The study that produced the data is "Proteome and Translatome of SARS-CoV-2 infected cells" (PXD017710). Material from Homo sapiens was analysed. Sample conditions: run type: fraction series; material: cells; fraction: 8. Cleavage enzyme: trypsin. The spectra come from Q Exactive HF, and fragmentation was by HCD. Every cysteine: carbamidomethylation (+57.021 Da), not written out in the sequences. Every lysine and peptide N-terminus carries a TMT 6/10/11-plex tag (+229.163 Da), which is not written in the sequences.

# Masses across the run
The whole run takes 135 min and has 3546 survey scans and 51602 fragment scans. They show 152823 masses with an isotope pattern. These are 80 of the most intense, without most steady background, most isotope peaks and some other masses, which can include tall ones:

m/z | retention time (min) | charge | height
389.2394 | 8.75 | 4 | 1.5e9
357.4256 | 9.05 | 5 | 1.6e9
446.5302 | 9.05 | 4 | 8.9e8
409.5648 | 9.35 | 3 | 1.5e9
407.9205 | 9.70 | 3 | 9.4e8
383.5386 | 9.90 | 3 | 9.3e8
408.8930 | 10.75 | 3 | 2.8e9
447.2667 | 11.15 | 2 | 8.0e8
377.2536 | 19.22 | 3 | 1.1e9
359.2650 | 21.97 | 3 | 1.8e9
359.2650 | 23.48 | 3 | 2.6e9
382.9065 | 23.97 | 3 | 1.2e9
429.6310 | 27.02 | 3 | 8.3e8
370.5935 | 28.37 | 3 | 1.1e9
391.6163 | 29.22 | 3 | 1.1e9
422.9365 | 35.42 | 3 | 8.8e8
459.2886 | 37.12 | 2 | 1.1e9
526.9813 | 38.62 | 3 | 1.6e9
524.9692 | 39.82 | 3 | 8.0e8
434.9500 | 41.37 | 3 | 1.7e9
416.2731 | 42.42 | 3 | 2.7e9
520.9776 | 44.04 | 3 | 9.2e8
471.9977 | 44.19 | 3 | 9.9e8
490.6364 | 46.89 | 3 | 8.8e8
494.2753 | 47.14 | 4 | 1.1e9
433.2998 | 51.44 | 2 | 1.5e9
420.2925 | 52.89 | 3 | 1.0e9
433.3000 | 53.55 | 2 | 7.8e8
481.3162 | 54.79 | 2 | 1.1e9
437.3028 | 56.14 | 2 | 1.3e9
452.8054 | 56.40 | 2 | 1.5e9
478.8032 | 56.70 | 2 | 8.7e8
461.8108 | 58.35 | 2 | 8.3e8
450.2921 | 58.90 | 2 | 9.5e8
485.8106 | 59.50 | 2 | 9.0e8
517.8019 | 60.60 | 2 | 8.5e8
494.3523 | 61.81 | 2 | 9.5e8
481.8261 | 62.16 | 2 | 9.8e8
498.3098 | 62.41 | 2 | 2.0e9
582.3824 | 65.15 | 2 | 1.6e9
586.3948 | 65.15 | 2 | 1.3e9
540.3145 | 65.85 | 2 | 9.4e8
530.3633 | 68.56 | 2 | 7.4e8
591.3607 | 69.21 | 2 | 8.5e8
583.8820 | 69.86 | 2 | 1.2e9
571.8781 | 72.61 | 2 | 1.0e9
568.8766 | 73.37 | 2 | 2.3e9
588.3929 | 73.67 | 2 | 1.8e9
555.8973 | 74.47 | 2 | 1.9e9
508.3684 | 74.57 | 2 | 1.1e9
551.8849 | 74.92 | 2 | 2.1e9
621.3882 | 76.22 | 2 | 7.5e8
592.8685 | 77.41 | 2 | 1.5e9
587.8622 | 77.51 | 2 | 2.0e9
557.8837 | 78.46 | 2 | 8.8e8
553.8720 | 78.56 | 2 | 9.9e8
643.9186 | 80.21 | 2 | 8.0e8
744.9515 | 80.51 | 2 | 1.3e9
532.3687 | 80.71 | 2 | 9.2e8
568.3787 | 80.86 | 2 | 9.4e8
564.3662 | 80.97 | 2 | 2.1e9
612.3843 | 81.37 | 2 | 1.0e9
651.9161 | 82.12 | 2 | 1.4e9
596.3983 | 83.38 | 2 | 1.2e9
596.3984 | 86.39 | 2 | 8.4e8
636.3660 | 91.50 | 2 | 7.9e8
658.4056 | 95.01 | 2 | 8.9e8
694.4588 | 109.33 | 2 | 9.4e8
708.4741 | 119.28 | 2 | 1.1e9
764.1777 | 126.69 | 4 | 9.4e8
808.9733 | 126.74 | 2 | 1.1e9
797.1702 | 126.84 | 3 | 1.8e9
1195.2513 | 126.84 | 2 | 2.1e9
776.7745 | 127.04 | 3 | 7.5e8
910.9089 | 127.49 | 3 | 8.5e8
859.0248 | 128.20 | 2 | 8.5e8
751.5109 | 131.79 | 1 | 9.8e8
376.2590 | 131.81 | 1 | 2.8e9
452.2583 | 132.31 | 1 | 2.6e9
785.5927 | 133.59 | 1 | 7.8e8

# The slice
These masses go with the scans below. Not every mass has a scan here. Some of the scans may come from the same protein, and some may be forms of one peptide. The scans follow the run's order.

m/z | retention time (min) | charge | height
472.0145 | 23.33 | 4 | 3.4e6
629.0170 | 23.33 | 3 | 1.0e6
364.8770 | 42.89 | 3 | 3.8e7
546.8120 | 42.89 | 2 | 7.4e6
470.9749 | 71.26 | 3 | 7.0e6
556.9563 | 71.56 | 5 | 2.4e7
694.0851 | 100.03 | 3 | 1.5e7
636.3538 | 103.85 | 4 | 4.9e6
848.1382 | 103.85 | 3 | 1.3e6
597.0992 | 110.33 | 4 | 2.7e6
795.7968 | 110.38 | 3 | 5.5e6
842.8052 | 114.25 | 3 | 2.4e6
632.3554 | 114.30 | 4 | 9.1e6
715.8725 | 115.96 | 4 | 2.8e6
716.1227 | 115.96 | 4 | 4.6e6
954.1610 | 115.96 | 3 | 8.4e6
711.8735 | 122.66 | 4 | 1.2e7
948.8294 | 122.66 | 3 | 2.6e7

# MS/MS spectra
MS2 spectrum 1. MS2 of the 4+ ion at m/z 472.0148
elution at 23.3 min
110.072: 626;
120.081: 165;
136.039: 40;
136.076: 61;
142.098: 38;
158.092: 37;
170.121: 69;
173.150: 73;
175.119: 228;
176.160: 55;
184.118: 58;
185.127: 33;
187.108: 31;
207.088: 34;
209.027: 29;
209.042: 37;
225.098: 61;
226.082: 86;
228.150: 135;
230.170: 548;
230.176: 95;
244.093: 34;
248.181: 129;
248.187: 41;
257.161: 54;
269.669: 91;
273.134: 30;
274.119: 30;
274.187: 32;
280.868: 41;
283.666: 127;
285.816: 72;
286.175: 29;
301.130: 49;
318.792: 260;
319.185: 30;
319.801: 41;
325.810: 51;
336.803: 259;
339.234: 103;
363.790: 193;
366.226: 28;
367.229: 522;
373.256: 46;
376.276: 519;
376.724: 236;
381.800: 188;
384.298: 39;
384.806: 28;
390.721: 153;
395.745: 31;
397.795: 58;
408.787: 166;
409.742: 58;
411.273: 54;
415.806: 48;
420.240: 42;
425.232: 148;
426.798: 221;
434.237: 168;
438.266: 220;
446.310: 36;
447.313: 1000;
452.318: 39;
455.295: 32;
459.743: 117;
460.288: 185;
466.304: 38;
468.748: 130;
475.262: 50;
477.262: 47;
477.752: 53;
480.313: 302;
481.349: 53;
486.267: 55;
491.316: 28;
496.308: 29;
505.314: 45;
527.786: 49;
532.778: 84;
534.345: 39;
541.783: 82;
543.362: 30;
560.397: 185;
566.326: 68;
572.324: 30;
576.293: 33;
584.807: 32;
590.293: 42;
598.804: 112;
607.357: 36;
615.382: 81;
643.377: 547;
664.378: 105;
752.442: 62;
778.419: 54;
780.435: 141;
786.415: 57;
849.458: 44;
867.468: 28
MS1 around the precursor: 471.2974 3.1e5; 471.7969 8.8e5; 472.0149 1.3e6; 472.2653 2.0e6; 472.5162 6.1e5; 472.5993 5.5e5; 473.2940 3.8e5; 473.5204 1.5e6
Matched peaks:
376.276: y1 +K
447.313: y2 +A
560.397: y3 +L
367.229: b1 +H
184.118: b1++
480.313: b2 +L
643.377: b3 +Y
780.435: b4 +H
390.721: b4++
867.468: b5 +S
434.237: b5++
477.752: b6++ +S
541.783: b7++ +Q
598.804: b8++ +N
849.458: b5-H2O
425.232: b5-H2O++
468.748: b6-H2O++
532.778: b7-H2O++
590.293: b8-NH3++
339.234: a1
452.318: a2
615.382: a3
752.442: a4
185.127: internal LA
207.088: internal HS-H2O
225.098: internal HS
226.082: internal NE-H2O
244.093: internal NE
273.134: internal YH-CO
301.130: internal YH
110.072: H immonium
136.076: Y immonium
230.170: whole tag
Top hit: HLYHSSQNELAK
Probability correct: 99%

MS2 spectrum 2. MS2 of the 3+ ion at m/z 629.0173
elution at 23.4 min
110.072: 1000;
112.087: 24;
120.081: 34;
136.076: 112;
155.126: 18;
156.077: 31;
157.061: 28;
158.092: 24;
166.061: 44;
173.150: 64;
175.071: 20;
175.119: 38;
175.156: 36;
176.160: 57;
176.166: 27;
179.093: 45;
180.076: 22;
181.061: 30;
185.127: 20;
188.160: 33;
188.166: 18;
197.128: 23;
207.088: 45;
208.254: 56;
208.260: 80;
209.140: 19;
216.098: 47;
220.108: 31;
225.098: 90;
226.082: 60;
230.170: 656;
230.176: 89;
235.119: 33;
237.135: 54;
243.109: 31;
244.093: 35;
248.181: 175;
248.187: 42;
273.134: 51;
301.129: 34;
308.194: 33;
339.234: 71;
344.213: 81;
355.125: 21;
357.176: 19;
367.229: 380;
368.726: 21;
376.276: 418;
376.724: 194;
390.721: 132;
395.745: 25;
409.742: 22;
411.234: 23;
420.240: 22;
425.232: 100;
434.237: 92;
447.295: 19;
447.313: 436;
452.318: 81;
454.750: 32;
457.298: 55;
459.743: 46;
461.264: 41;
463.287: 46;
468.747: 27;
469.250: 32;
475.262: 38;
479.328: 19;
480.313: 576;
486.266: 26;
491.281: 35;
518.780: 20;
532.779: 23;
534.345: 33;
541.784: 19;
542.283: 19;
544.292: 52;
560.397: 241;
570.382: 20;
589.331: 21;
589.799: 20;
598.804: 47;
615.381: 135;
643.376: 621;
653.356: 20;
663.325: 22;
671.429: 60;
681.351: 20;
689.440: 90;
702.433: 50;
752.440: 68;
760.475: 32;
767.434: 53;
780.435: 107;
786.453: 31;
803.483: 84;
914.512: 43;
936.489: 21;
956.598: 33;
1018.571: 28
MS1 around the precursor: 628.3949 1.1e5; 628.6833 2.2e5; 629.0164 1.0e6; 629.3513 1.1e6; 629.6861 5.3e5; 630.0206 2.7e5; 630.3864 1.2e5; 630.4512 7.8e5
Same neutral mass as scan 1, in a different charge state and at about the same time. The peaks in common include scan 1's b4, b4++, b5++, b7++, b8++, y1, y2 and y3.
Matched peaks:
376.276: y1 +K
447.313: y2 +A
560.397: y3 +L
689.440: y4 +E
803.483: y5 +N
1018.571: y7 +SQ
469.250: y10+++ +YHS
367.229: b1 +H
480.313: b2 +L
643.376: b3 +Y
780.435: b4 +H
390.721: b4++
434.237: b5++ +S
541.784: b7++ +SQ
598.804: b8++ +N
663.325: b9++ +E
671.429: y4-H2O
786.453: y5-NH3
914.512: y6-NH3
425.232: b5-H2O++
936.489: b6-H2O
468.747: b6-H2O++
532.779: b7-H2O++
589.799: b8-H2O++
339.234: a1
452.318: a2
615.381: a3
752.440: a4
157.061: internal SS-H2O
175.071: internal SS
185.127: internal LA
207.088: internal HS-H2O
216.098: internal SQ
225.098: internal HS
226.082: internal NE-H2O
243.109: internal QN
244.093: internal NE
273.134: internal YH-CO
301.129: internal YH
357.176: internal NEL
110.072: H immonium
136.076: Y immonium
230.170: whole tag
542.283: b7++ iso1
Top hit: HLYHSSQNELAK
Probability correct: 99%

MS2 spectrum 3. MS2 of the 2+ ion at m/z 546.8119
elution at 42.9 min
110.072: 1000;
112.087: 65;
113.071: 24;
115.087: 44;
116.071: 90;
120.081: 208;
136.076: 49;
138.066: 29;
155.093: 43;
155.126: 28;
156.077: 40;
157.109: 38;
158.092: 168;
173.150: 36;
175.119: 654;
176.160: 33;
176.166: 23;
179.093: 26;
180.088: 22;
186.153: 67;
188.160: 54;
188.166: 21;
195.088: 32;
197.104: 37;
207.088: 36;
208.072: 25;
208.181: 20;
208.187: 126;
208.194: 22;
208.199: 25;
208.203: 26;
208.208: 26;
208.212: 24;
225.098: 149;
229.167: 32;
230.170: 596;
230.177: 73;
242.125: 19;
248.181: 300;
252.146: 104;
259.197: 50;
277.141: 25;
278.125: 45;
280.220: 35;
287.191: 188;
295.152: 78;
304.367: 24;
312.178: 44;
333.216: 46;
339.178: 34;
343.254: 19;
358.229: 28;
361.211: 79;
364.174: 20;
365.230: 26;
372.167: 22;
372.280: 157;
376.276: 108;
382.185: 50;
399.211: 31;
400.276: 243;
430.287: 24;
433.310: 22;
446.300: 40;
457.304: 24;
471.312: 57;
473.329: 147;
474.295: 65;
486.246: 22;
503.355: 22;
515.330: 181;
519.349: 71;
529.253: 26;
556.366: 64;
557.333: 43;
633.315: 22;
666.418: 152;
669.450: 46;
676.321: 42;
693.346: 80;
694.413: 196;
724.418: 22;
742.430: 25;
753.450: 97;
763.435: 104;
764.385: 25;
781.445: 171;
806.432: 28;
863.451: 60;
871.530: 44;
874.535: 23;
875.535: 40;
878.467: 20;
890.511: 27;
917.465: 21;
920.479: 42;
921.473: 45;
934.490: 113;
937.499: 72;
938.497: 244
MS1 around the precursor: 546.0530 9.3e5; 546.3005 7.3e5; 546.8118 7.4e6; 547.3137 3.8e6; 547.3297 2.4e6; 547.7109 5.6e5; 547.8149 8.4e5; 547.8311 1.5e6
Matched peaks:
175.119: y1 +R
312.178: y2 +H
399.211: y3 +S
693.346: y5 +FF
806.432: y6 +I
287.191: b1 +G
400.276: b2 +I
694.413: b4 +FF
781.445: b5 +S
157.109: y1-H2O
158.092: y1-NH3
295.152: y2-NH3
382.185: y3-NH3
529.253: y4-NH3
676.321: y5-NH3
763.435: b5-H2O
259.197: a1
372.280: a2
519.349: a3
666.418: a4
753.450: a5
197.104: internal SH-CO
207.088: internal SH-H2O
225.098: internal SH
372.167: internal FSH
110.072: H immonium
112.087: R-NH3 immonium
120.081: F immonium
230.170: whole tag
Top hit: GIFFSHR
Probability correct: 95%

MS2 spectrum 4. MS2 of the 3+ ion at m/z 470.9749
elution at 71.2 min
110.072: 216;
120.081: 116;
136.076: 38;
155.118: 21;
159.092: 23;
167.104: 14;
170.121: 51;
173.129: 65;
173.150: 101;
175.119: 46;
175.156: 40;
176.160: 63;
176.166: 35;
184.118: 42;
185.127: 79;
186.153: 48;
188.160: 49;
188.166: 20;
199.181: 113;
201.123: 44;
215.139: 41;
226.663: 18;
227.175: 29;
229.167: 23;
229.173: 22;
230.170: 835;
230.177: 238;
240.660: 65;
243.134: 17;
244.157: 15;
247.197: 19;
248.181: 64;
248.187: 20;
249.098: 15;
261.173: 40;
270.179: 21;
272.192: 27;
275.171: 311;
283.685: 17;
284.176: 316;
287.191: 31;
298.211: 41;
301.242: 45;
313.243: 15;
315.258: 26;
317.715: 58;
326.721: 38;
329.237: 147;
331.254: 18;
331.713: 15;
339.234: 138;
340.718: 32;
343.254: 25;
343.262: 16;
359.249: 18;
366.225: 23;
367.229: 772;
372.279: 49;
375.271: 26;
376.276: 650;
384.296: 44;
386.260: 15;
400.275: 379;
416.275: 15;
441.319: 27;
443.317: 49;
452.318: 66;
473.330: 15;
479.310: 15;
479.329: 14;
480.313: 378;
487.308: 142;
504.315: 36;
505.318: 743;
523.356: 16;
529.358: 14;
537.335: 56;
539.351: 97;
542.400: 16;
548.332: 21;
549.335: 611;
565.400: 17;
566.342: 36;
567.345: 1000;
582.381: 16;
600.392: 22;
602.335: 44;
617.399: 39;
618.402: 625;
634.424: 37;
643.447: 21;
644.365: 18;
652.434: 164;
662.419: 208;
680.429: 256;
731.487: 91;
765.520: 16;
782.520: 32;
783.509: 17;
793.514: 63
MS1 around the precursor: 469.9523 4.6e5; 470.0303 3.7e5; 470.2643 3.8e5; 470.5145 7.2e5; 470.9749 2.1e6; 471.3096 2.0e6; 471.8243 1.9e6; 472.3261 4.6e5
Matched peaks:
376.276: y1 +K
505.318: y2 +E
618.402: y3 +L
731.487: y4 +I
367.229: b1 +H
184.118: b1++
480.313: b2 +L
240.660: b2++
567.345: b3 +S
284.176: b3++
680.429: b4 +I
340.718: b4++
793.514: b5 +I
359.249: y1-NH3
487.308: y2-H2O
244.157: y2-H2O++
600.392: y3-H2O
549.335: b3-H2O
275.171: b3-H2O++
662.419: b4-H2O
331.713: b4-H2O++
339.234: a1
452.318: a2
539.351: a3
652.434: a4
765.520: a5
173.129: internal LS-CO
199.181: internal II-CO
201.123: internal LS
215.139: internal LE-CO
227.175: internal II
243.134: internal LE
110.072: H immonium
230.170: whole tag
Top hit: HLSIILEK
Probability correct: 99%

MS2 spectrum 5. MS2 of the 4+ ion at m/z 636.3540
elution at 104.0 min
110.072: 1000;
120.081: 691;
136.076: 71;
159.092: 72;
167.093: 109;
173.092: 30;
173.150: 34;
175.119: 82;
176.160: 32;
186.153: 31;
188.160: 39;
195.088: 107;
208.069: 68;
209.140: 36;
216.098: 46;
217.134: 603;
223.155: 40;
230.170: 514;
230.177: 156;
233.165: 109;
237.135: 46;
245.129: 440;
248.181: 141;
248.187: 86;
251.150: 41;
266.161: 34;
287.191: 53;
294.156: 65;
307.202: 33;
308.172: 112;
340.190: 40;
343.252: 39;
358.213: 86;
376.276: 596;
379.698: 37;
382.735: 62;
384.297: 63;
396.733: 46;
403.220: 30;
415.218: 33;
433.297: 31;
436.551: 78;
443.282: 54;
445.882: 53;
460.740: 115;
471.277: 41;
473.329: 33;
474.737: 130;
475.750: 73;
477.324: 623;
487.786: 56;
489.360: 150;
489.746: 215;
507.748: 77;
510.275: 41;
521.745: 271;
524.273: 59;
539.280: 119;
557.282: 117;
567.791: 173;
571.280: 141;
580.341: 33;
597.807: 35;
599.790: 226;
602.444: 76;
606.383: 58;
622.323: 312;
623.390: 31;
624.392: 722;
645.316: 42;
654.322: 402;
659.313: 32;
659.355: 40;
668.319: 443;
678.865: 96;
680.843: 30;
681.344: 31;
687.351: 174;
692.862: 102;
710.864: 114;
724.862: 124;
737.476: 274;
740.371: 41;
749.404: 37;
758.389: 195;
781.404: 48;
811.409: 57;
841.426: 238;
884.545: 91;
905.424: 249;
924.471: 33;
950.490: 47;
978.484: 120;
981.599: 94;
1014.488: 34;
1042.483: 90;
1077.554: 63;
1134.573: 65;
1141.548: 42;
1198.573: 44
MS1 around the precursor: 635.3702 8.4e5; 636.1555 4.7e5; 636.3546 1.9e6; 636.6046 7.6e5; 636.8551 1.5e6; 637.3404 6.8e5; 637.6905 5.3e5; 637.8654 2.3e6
Matched peaks:
376.276: y1 +K
477.324: y2 +T
624.392: y3 +F
737.476: y4 +I
884.545: y5 +F
981.599: y6 +P
287.191: b1 +G
471.277: b3 +PS
687.351: b5 +SE
758.389: b6 +A
905.424: b7 +M[Oxidation]
1042.483: b8 +H
521.745: b8++
1141.548: b9 +V
571.280: b9++
1198.573: b10 +G
599.790: b10++
668.319: b11++ +H
445.882: b11+++
724.862: b12++ +L
781.404: b13++ +I
606.383: y3-H2O
841.426: b7-CH4SO
978.484: b8-CH4SO
1077.554: b9-CH4SO
1134.573: b10-CH4SO
659.313: b11-H2O++
443.282: a3
659.355: a5
1014.488: a8
167.093: internal GH-CO
195.088: internal GH
209.140: internal HV-CO
217.134: internal PF-CO
223.155: internal HL-CO
237.135: internal HV
245.129: internal PF
251.150: internal HL
294.156: internal HVG
308.172: internal GHL
358.213: internal IPF
110.072: H immonium
120.081: F immonium
230.170: whole tag
Top hit: GPSSEAM[Oxidation]HVGHLIPFIFTK
Probability correct: 99%

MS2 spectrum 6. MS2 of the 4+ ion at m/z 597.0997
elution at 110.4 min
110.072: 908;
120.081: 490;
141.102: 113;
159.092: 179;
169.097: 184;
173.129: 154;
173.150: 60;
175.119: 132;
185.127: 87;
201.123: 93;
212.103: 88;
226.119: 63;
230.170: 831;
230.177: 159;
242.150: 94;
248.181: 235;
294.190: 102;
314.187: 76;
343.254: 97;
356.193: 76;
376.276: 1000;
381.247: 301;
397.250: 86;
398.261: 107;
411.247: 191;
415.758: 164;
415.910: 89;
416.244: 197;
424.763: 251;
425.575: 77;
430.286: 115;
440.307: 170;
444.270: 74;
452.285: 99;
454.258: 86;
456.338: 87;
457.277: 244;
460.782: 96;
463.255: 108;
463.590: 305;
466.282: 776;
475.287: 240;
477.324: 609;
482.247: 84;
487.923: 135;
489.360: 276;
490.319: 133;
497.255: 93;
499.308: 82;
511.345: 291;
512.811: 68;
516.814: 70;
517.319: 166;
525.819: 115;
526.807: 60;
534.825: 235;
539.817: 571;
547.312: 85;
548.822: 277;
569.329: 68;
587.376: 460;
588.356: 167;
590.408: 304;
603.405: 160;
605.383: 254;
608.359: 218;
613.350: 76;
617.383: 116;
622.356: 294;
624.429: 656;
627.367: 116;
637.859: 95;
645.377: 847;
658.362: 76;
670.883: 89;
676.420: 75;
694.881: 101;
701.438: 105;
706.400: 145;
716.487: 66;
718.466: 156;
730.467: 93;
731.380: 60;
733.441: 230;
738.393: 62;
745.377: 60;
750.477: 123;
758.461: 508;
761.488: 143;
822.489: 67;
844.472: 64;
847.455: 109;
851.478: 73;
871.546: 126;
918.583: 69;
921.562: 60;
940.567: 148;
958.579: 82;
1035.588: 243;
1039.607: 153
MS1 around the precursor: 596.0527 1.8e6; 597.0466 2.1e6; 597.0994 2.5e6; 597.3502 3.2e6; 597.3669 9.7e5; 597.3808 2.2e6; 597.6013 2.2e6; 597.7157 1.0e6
Matched peaks:
376.276: y1 +K
477.324: y2 +T
605.383: y3 +Q
676.420: y4 +A
733.441: y5 +G
645.377: y10++
398.261: b2 +PA
511.345: b3 +L
624.429: b4 +L
761.488: b5 +H
381.247: b5++
424.763: b6++ +S
475.287: b7++ +T
548.822: b8++ +F
622.356: b9++ +F
670.883: b10++ +P
706.400: b11++ +A
587.376: y3-H2O
588.356: y3-NH3
294.190: y3-H2O++
844.472: y6-NH3
415.758: b6-H2O++
466.282: b7-H2O++
539.817: b8-H2O++
613.350: b9-H2O++
141.102: internal PA-CO
169.097: internal PA
185.127: internal AL
242.150: internal LQ
110.072: H immonium
120.081: F immonium
230.170: whole tag
Top hit: PALLHSTFFPALQGAQTK
Probability correct: 99%

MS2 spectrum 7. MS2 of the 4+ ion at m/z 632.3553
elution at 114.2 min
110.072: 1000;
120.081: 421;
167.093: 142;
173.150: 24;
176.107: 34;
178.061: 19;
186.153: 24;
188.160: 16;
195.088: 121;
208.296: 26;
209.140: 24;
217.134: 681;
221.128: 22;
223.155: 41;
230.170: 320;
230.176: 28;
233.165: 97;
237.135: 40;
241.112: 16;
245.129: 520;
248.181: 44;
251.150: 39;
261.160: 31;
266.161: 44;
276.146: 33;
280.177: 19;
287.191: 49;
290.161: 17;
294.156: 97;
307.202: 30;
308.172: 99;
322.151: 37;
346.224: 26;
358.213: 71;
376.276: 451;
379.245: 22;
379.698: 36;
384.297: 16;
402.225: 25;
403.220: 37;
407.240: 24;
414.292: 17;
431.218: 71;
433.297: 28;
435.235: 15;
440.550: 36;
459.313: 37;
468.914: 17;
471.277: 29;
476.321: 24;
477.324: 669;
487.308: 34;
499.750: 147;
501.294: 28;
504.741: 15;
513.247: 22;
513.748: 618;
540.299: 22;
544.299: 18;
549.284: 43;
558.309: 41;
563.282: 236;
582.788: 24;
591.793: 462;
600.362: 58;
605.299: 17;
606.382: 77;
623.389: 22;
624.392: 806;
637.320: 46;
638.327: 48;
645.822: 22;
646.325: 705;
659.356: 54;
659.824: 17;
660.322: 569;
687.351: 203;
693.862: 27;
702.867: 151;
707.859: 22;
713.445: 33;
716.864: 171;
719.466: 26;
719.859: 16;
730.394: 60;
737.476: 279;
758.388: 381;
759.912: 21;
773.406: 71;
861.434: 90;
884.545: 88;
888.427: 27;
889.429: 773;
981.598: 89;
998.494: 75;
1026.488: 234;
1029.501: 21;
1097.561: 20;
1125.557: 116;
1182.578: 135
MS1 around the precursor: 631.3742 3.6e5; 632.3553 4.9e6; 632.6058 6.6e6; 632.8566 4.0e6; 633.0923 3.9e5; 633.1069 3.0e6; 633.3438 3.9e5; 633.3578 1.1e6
Against scan 5, this peptide measures about 15.99 Da lighter. Recurring here: that scan's b5, b6, y1, y2, y3, y4, y5 and y6. Moved by the same mass, divided by the ion's charge: that scan's b7 to 889.429, b8 to 1026.488, b8++ to 513.748, b9 to 1125.557, b9++ to 563.282.
Matched peaks:
376.276: y1 +K
477.324: y2 +T
624.392: y3 +F
737.476: y4 +I
884.545: y5 +F
981.598: y6 +P
287.191: b1 +G
471.277: b3 +PS
558.309: b4 +S
687.351: b5 +E
758.388: b6 +A
889.429: b7 +M
1026.488: b8 +H
513.748: b8++
1125.557: b9 +V
563.282: b9++
1182.578: b10 +G
591.793: b10++
660.322: b11++ +H
440.550: b11+++
716.864: b12++ +L
773.406: b13++ +I
459.313: y2-H2O
606.382: y3-H2O
719.466: y4-H2O
540.299: b4-H2O
504.741: b8-H2O++
582.788: b10-H2O++
707.859: b12-H2O++
659.356: a5
730.394: a6
861.434: a7
998.494: a8
1097.561: a9
167.093: internal GH-CO
195.088: internal GH
209.140: internal HV-CO
217.134: internal PF-CO
223.155: internal HL-CO
233.165: internal FI-CO
237.135: internal HV
245.129: internal PF
251.150: internal HL
261.160: internal FI
294.156: internal HVG
308.172: internal GHL
358.213: internal IPF
407.240: internal VGHL
431.218: internal HVGH
110.072: H immonium
120.081: F immonium
230.170: whole tag
Top hit: GPSSEAMHVGHLIPFIFTK
Probability correct: 99%

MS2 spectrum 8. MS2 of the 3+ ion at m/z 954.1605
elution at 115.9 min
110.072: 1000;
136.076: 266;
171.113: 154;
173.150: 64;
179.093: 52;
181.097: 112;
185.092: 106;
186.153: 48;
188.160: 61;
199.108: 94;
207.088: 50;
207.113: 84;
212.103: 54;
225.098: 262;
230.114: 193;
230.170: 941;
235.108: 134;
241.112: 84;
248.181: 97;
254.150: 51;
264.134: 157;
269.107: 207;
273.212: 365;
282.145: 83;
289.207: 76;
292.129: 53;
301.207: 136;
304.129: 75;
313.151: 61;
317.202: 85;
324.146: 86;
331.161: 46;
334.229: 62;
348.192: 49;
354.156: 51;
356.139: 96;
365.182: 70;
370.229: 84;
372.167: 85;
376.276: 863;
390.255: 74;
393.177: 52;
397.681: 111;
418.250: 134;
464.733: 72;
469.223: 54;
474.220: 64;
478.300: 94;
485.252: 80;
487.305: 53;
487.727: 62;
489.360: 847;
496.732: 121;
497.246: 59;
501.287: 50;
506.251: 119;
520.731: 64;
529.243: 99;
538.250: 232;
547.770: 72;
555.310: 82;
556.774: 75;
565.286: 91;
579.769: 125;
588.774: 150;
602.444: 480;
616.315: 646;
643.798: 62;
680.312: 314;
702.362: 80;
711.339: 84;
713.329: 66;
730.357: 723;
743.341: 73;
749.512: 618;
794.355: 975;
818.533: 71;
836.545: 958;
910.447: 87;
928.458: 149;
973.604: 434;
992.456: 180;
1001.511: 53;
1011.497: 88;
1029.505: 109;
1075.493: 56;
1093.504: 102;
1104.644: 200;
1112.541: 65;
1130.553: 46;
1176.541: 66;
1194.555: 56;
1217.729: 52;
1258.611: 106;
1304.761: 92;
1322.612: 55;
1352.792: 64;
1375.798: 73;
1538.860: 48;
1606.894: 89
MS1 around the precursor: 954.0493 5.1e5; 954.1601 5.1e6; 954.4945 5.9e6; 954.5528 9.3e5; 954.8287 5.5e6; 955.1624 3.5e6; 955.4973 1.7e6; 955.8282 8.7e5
Matched peaks:
376.276: y1 +K
489.360: y2 +L
602.444: y3 +I
749.512: y4 +F
836.545: y5 +S
973.604: y6 +H
487.305: y6++
1104.644: y7 +M
1217.729: y8 +L
1304.761: y9 +S
1375.798: y10 +A
1538.860: y11 +Y
317.202: b1 +S
418.250: b2 +T
565.286: b3 +M[Oxidation]
680.312: b4 +D
794.355: b5 +N
992.456: b7 +PT
1093.504: b8 +T
1194.555: b9 +T
1322.612: b10 +Q
818.533: y5-H2O
478.300: y6-H2O++
501.287: b3-CH4SO
616.315: b4-CH4SO
730.357: b5-CH4SO
928.458: b7-CH4SO
1029.505: b8-CH4SO
1075.493: b8-H2O
1130.553: b9-CH4SO
1176.541: b9-H2O
1258.611: b10-CH4SO
289.207: a1
390.255: a2
171.113: internal PT-CO
181.097: internal PT-H2O
199.108: internal PT
207.088: internal HS-H2O
207.113: internal YA-CO
212.103: internal NP
225.098: internal HS
230.114: internal TQ
235.108: internal YA
241.112: internal MH-CO
264.134: internal QY-CO
269.107: internal MH
292.129: internal QY
313.151: internal NPT
331.161: internal TTQ
348.192: internal SFI
354.156: internal HSF-H2O
356.139: internal MHS
372.167: internal HSF
393.177: internal TQY
469.223: internal SLMH
485.252: internal HSFI
110.072: H immonium
136.076: Y immonium
230.170: whole tag
Top hit: STM[Oxidation]DNPTTTQYASLMHSFILK
Probability correct: 99%

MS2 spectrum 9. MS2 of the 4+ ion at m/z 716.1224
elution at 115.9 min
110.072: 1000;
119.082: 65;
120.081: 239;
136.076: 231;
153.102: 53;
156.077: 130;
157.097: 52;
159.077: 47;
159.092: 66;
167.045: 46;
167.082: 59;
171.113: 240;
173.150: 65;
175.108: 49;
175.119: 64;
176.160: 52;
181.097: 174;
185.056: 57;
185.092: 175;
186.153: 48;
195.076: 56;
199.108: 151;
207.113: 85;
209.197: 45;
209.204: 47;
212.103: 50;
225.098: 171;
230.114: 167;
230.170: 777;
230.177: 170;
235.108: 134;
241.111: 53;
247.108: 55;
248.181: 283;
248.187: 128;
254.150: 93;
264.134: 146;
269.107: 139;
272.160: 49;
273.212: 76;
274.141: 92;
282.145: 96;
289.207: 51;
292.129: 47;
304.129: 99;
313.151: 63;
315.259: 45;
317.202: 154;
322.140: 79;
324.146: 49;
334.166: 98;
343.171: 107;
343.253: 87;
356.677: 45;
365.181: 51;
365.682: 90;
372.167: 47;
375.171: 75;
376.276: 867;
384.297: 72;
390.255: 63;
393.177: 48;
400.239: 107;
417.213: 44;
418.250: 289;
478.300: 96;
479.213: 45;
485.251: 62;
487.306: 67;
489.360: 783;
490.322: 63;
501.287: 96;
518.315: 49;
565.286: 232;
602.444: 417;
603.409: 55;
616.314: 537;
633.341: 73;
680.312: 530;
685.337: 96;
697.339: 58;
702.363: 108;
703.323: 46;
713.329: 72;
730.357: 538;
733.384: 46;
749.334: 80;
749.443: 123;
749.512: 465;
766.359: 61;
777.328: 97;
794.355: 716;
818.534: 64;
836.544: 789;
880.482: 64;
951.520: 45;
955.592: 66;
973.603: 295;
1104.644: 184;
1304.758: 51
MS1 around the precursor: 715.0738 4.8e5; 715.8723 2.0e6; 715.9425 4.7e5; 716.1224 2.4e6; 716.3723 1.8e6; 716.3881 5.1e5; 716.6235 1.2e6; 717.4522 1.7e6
Matched peaks:
376.276: y1 +K
489.360: y2 +L
602.444: y3 +I
749.512: y4 +F
836.544: y5 +S
973.603: y6 +H
487.306: y6++
1104.644: y7 +M
1304.758: y9 +SL
317.202: b1 +S
418.250: b2 +T
565.286: b3 +M[Oxidation]
680.312: b4 +D
794.355: b5 +N
818.534: y5-H2O
955.592: y6-H2O
478.300: y6-H2O++
400.239: b2-H2O
501.287: b3-CH4SO
616.314: b4-CH4SO
730.357: b5-CH4SO
777.328: b5-NH3
289.207: a1
390.255: a2
766.359: a5
159.077: internal AS
171.113: internal PT-CO
181.097: internal PT-H2O
199.108: internal PT
207.113: internal YA-CO
212.103: internal NP
225.098: internal HS
230.114: internal TQ
235.108: internal YA
241.111: internal MH-CO
254.150: internal ASL-H2O
264.134: internal QY-CO
269.107: internal MH
272.160: internal ASL
292.129: internal QY
304.129: internal YAS-H2O
313.151: internal NPT
322.140: internal YAS
372.167: internal HSF
393.177: internal TQY
485.251: internal HSFI
110.072: H immonium
120.081: F immonium
136.076: Y immonium
230.170: whole tag
Top hit: STM[Oxidation]DNPTTTQYASLMHSFILK at M+1
Probability correct: 99%

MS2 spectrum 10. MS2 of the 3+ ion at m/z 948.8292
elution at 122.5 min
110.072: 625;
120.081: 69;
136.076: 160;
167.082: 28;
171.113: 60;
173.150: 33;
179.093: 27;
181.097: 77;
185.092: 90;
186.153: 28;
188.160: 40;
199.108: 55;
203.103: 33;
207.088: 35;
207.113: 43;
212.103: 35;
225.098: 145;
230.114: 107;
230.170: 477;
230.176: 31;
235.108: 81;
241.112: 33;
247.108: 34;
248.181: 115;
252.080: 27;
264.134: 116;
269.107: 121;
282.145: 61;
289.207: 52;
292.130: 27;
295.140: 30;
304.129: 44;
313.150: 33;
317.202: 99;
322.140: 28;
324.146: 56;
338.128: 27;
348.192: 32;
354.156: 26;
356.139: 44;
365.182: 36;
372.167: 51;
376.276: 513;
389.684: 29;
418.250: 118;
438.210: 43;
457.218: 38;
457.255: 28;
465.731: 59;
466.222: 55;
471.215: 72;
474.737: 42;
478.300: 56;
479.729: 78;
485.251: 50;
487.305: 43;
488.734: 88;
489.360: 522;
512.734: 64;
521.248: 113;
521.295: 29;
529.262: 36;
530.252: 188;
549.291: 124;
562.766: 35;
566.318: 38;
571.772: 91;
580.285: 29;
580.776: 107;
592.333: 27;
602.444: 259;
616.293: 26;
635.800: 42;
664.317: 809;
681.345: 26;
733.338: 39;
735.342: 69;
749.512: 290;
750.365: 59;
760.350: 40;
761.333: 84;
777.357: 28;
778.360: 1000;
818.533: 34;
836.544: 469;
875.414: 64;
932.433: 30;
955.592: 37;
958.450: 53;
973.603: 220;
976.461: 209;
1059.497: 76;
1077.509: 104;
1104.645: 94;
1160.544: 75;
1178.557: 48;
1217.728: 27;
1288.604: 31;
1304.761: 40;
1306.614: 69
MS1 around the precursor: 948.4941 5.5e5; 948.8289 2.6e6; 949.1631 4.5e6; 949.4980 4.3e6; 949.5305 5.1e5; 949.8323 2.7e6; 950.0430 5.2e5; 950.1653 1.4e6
Relative to scan 8, the neutral mass is about 15.99 Da lighter. Shared peaks include scan 8's y3, y4, y5, y6, y6++, y7, y8 and y9. Moved by the same mass: scan 8's b3 to 549.291, b4 to 664.317, b5 to 778.360, b7 to 976.461, b8 to 1077.509.
Matched peaks:
376.276: y1 +K
489.360: y2 +L
602.444: y3 +I
749.512: y4 +F
836.544: y5 +S
973.603: y6 +H
487.305: y6++
1104.645: y7 +M
1217.728: y8 +L
1304.761: y9 +S
317.202: b1 +S
418.250: b2 +T
549.291: b3 +M
664.317: b4 +D
778.360: b5 +N
875.414: b6 +P
976.461: b7 +T
1077.509: b8 +T
1178.557: b9 +T
1306.614: b10 +Q
818.533: y5-H2O
955.592: y6-H2O
478.300: y6-H2O++
760.350: b5-H2O
761.333: b5-NH3
958.450: b7-H2O
1059.497: b8-H2O
1160.544: b9-H2O
1288.604: b10-H2O
289.207: a1
521.295: a3
750.365: a5
171.113: internal PT-CO
181.097: internal PT-H2O
185.092: internal TT-H2O
199.108: internal PT
203.103: internal TT
207.088: internal HS-H2O
207.113: internal YA-CO
212.103: internal NP
225.098: internal HS
230.114: internal TQ
235.108: internal YA
241.112: internal MH-CO
264.134: internal QY-CO
269.107: internal MH
292.130: internal QY
295.140: internal NPT-H2O
304.129: internal YAS-H2O
313.150: internal NPT
322.140: internal YAS
338.128: internal MHS-H2O
348.192: internal SFI
354.156: internal HSF-H2O
356.139: internal MHS
372.167: internal HSF
485.251: internal HSFI
529.262: internal PTTTQ
110.072: H immonium
120.081: F immonium
136.076: Y immonium
230.170: whole tag
Top hit: STMDNPTTTQYASLMHSFILK
Probability correct: 99%

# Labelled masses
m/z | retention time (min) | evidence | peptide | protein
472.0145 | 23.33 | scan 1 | HLYHSSQNELAK | GOLGB1
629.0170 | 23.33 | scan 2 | HLYHSSQNELAK | GOLGB1
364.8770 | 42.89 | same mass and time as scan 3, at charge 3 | GIFFSHR | WARS1
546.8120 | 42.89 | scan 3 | GIFFSHR | WARS1
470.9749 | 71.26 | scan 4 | HLSIILEK | GOLGB1
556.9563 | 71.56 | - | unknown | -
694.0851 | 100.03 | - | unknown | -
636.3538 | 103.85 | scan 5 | GPSSEAM[Oxidation]HVGHLIPFIFTK | WARS1
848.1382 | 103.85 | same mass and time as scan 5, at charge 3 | GPSSEAM[Oxidation]HVGHLIPFIFTK | WARS1
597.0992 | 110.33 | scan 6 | PALLHSTFFPALQGAQTK | WARS1
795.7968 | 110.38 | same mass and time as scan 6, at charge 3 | PALLHSTFFPALQGAQTK | WARS1
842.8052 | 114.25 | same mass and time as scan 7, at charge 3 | GPSSEAMHVGHLIPFIFTK | WARS1
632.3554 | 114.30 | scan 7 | GPSSEAMHVGHLIPFIFTK | WARS1
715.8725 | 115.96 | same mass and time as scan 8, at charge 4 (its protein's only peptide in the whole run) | STM[Oxidation]DNPTTTQYASLMHSFILK | DYNLRB1 (rests on one peptide)
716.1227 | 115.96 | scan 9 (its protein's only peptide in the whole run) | STM[Oxidation]DNPTTTQYASLMHSFILK at M+1 | DYNLRB1 (rests on one peptide)
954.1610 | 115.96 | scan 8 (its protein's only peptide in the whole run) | STM[Oxidation]DNPTTTQYASLMHSFILK | DYNLRB1 (rests on one peptide)
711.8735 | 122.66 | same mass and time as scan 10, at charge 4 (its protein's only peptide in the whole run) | STMDNPTTTQYASLMHSFILK | DYNLRB1 (rests on one peptide)
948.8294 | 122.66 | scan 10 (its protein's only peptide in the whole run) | STMDNPTTTQYASLMHSFILK | DYNLRB1 (rests on one peptide)

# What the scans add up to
- Scans 1, 2 and 4: 2 peptides of Golgin subfamily B member 1 (GOLGB1, Q14789). These scans cover residues 2298-2309 and 2487-2494 of its 3259 residues.
- Scans 3, 5, 6 and 7: 3 peptides of Tryptophan--tRNA ligase, cytoplasmic (WARS1, P23381). These scans cover residues 135-141, 163-181 and 332-349 of its 471 residues.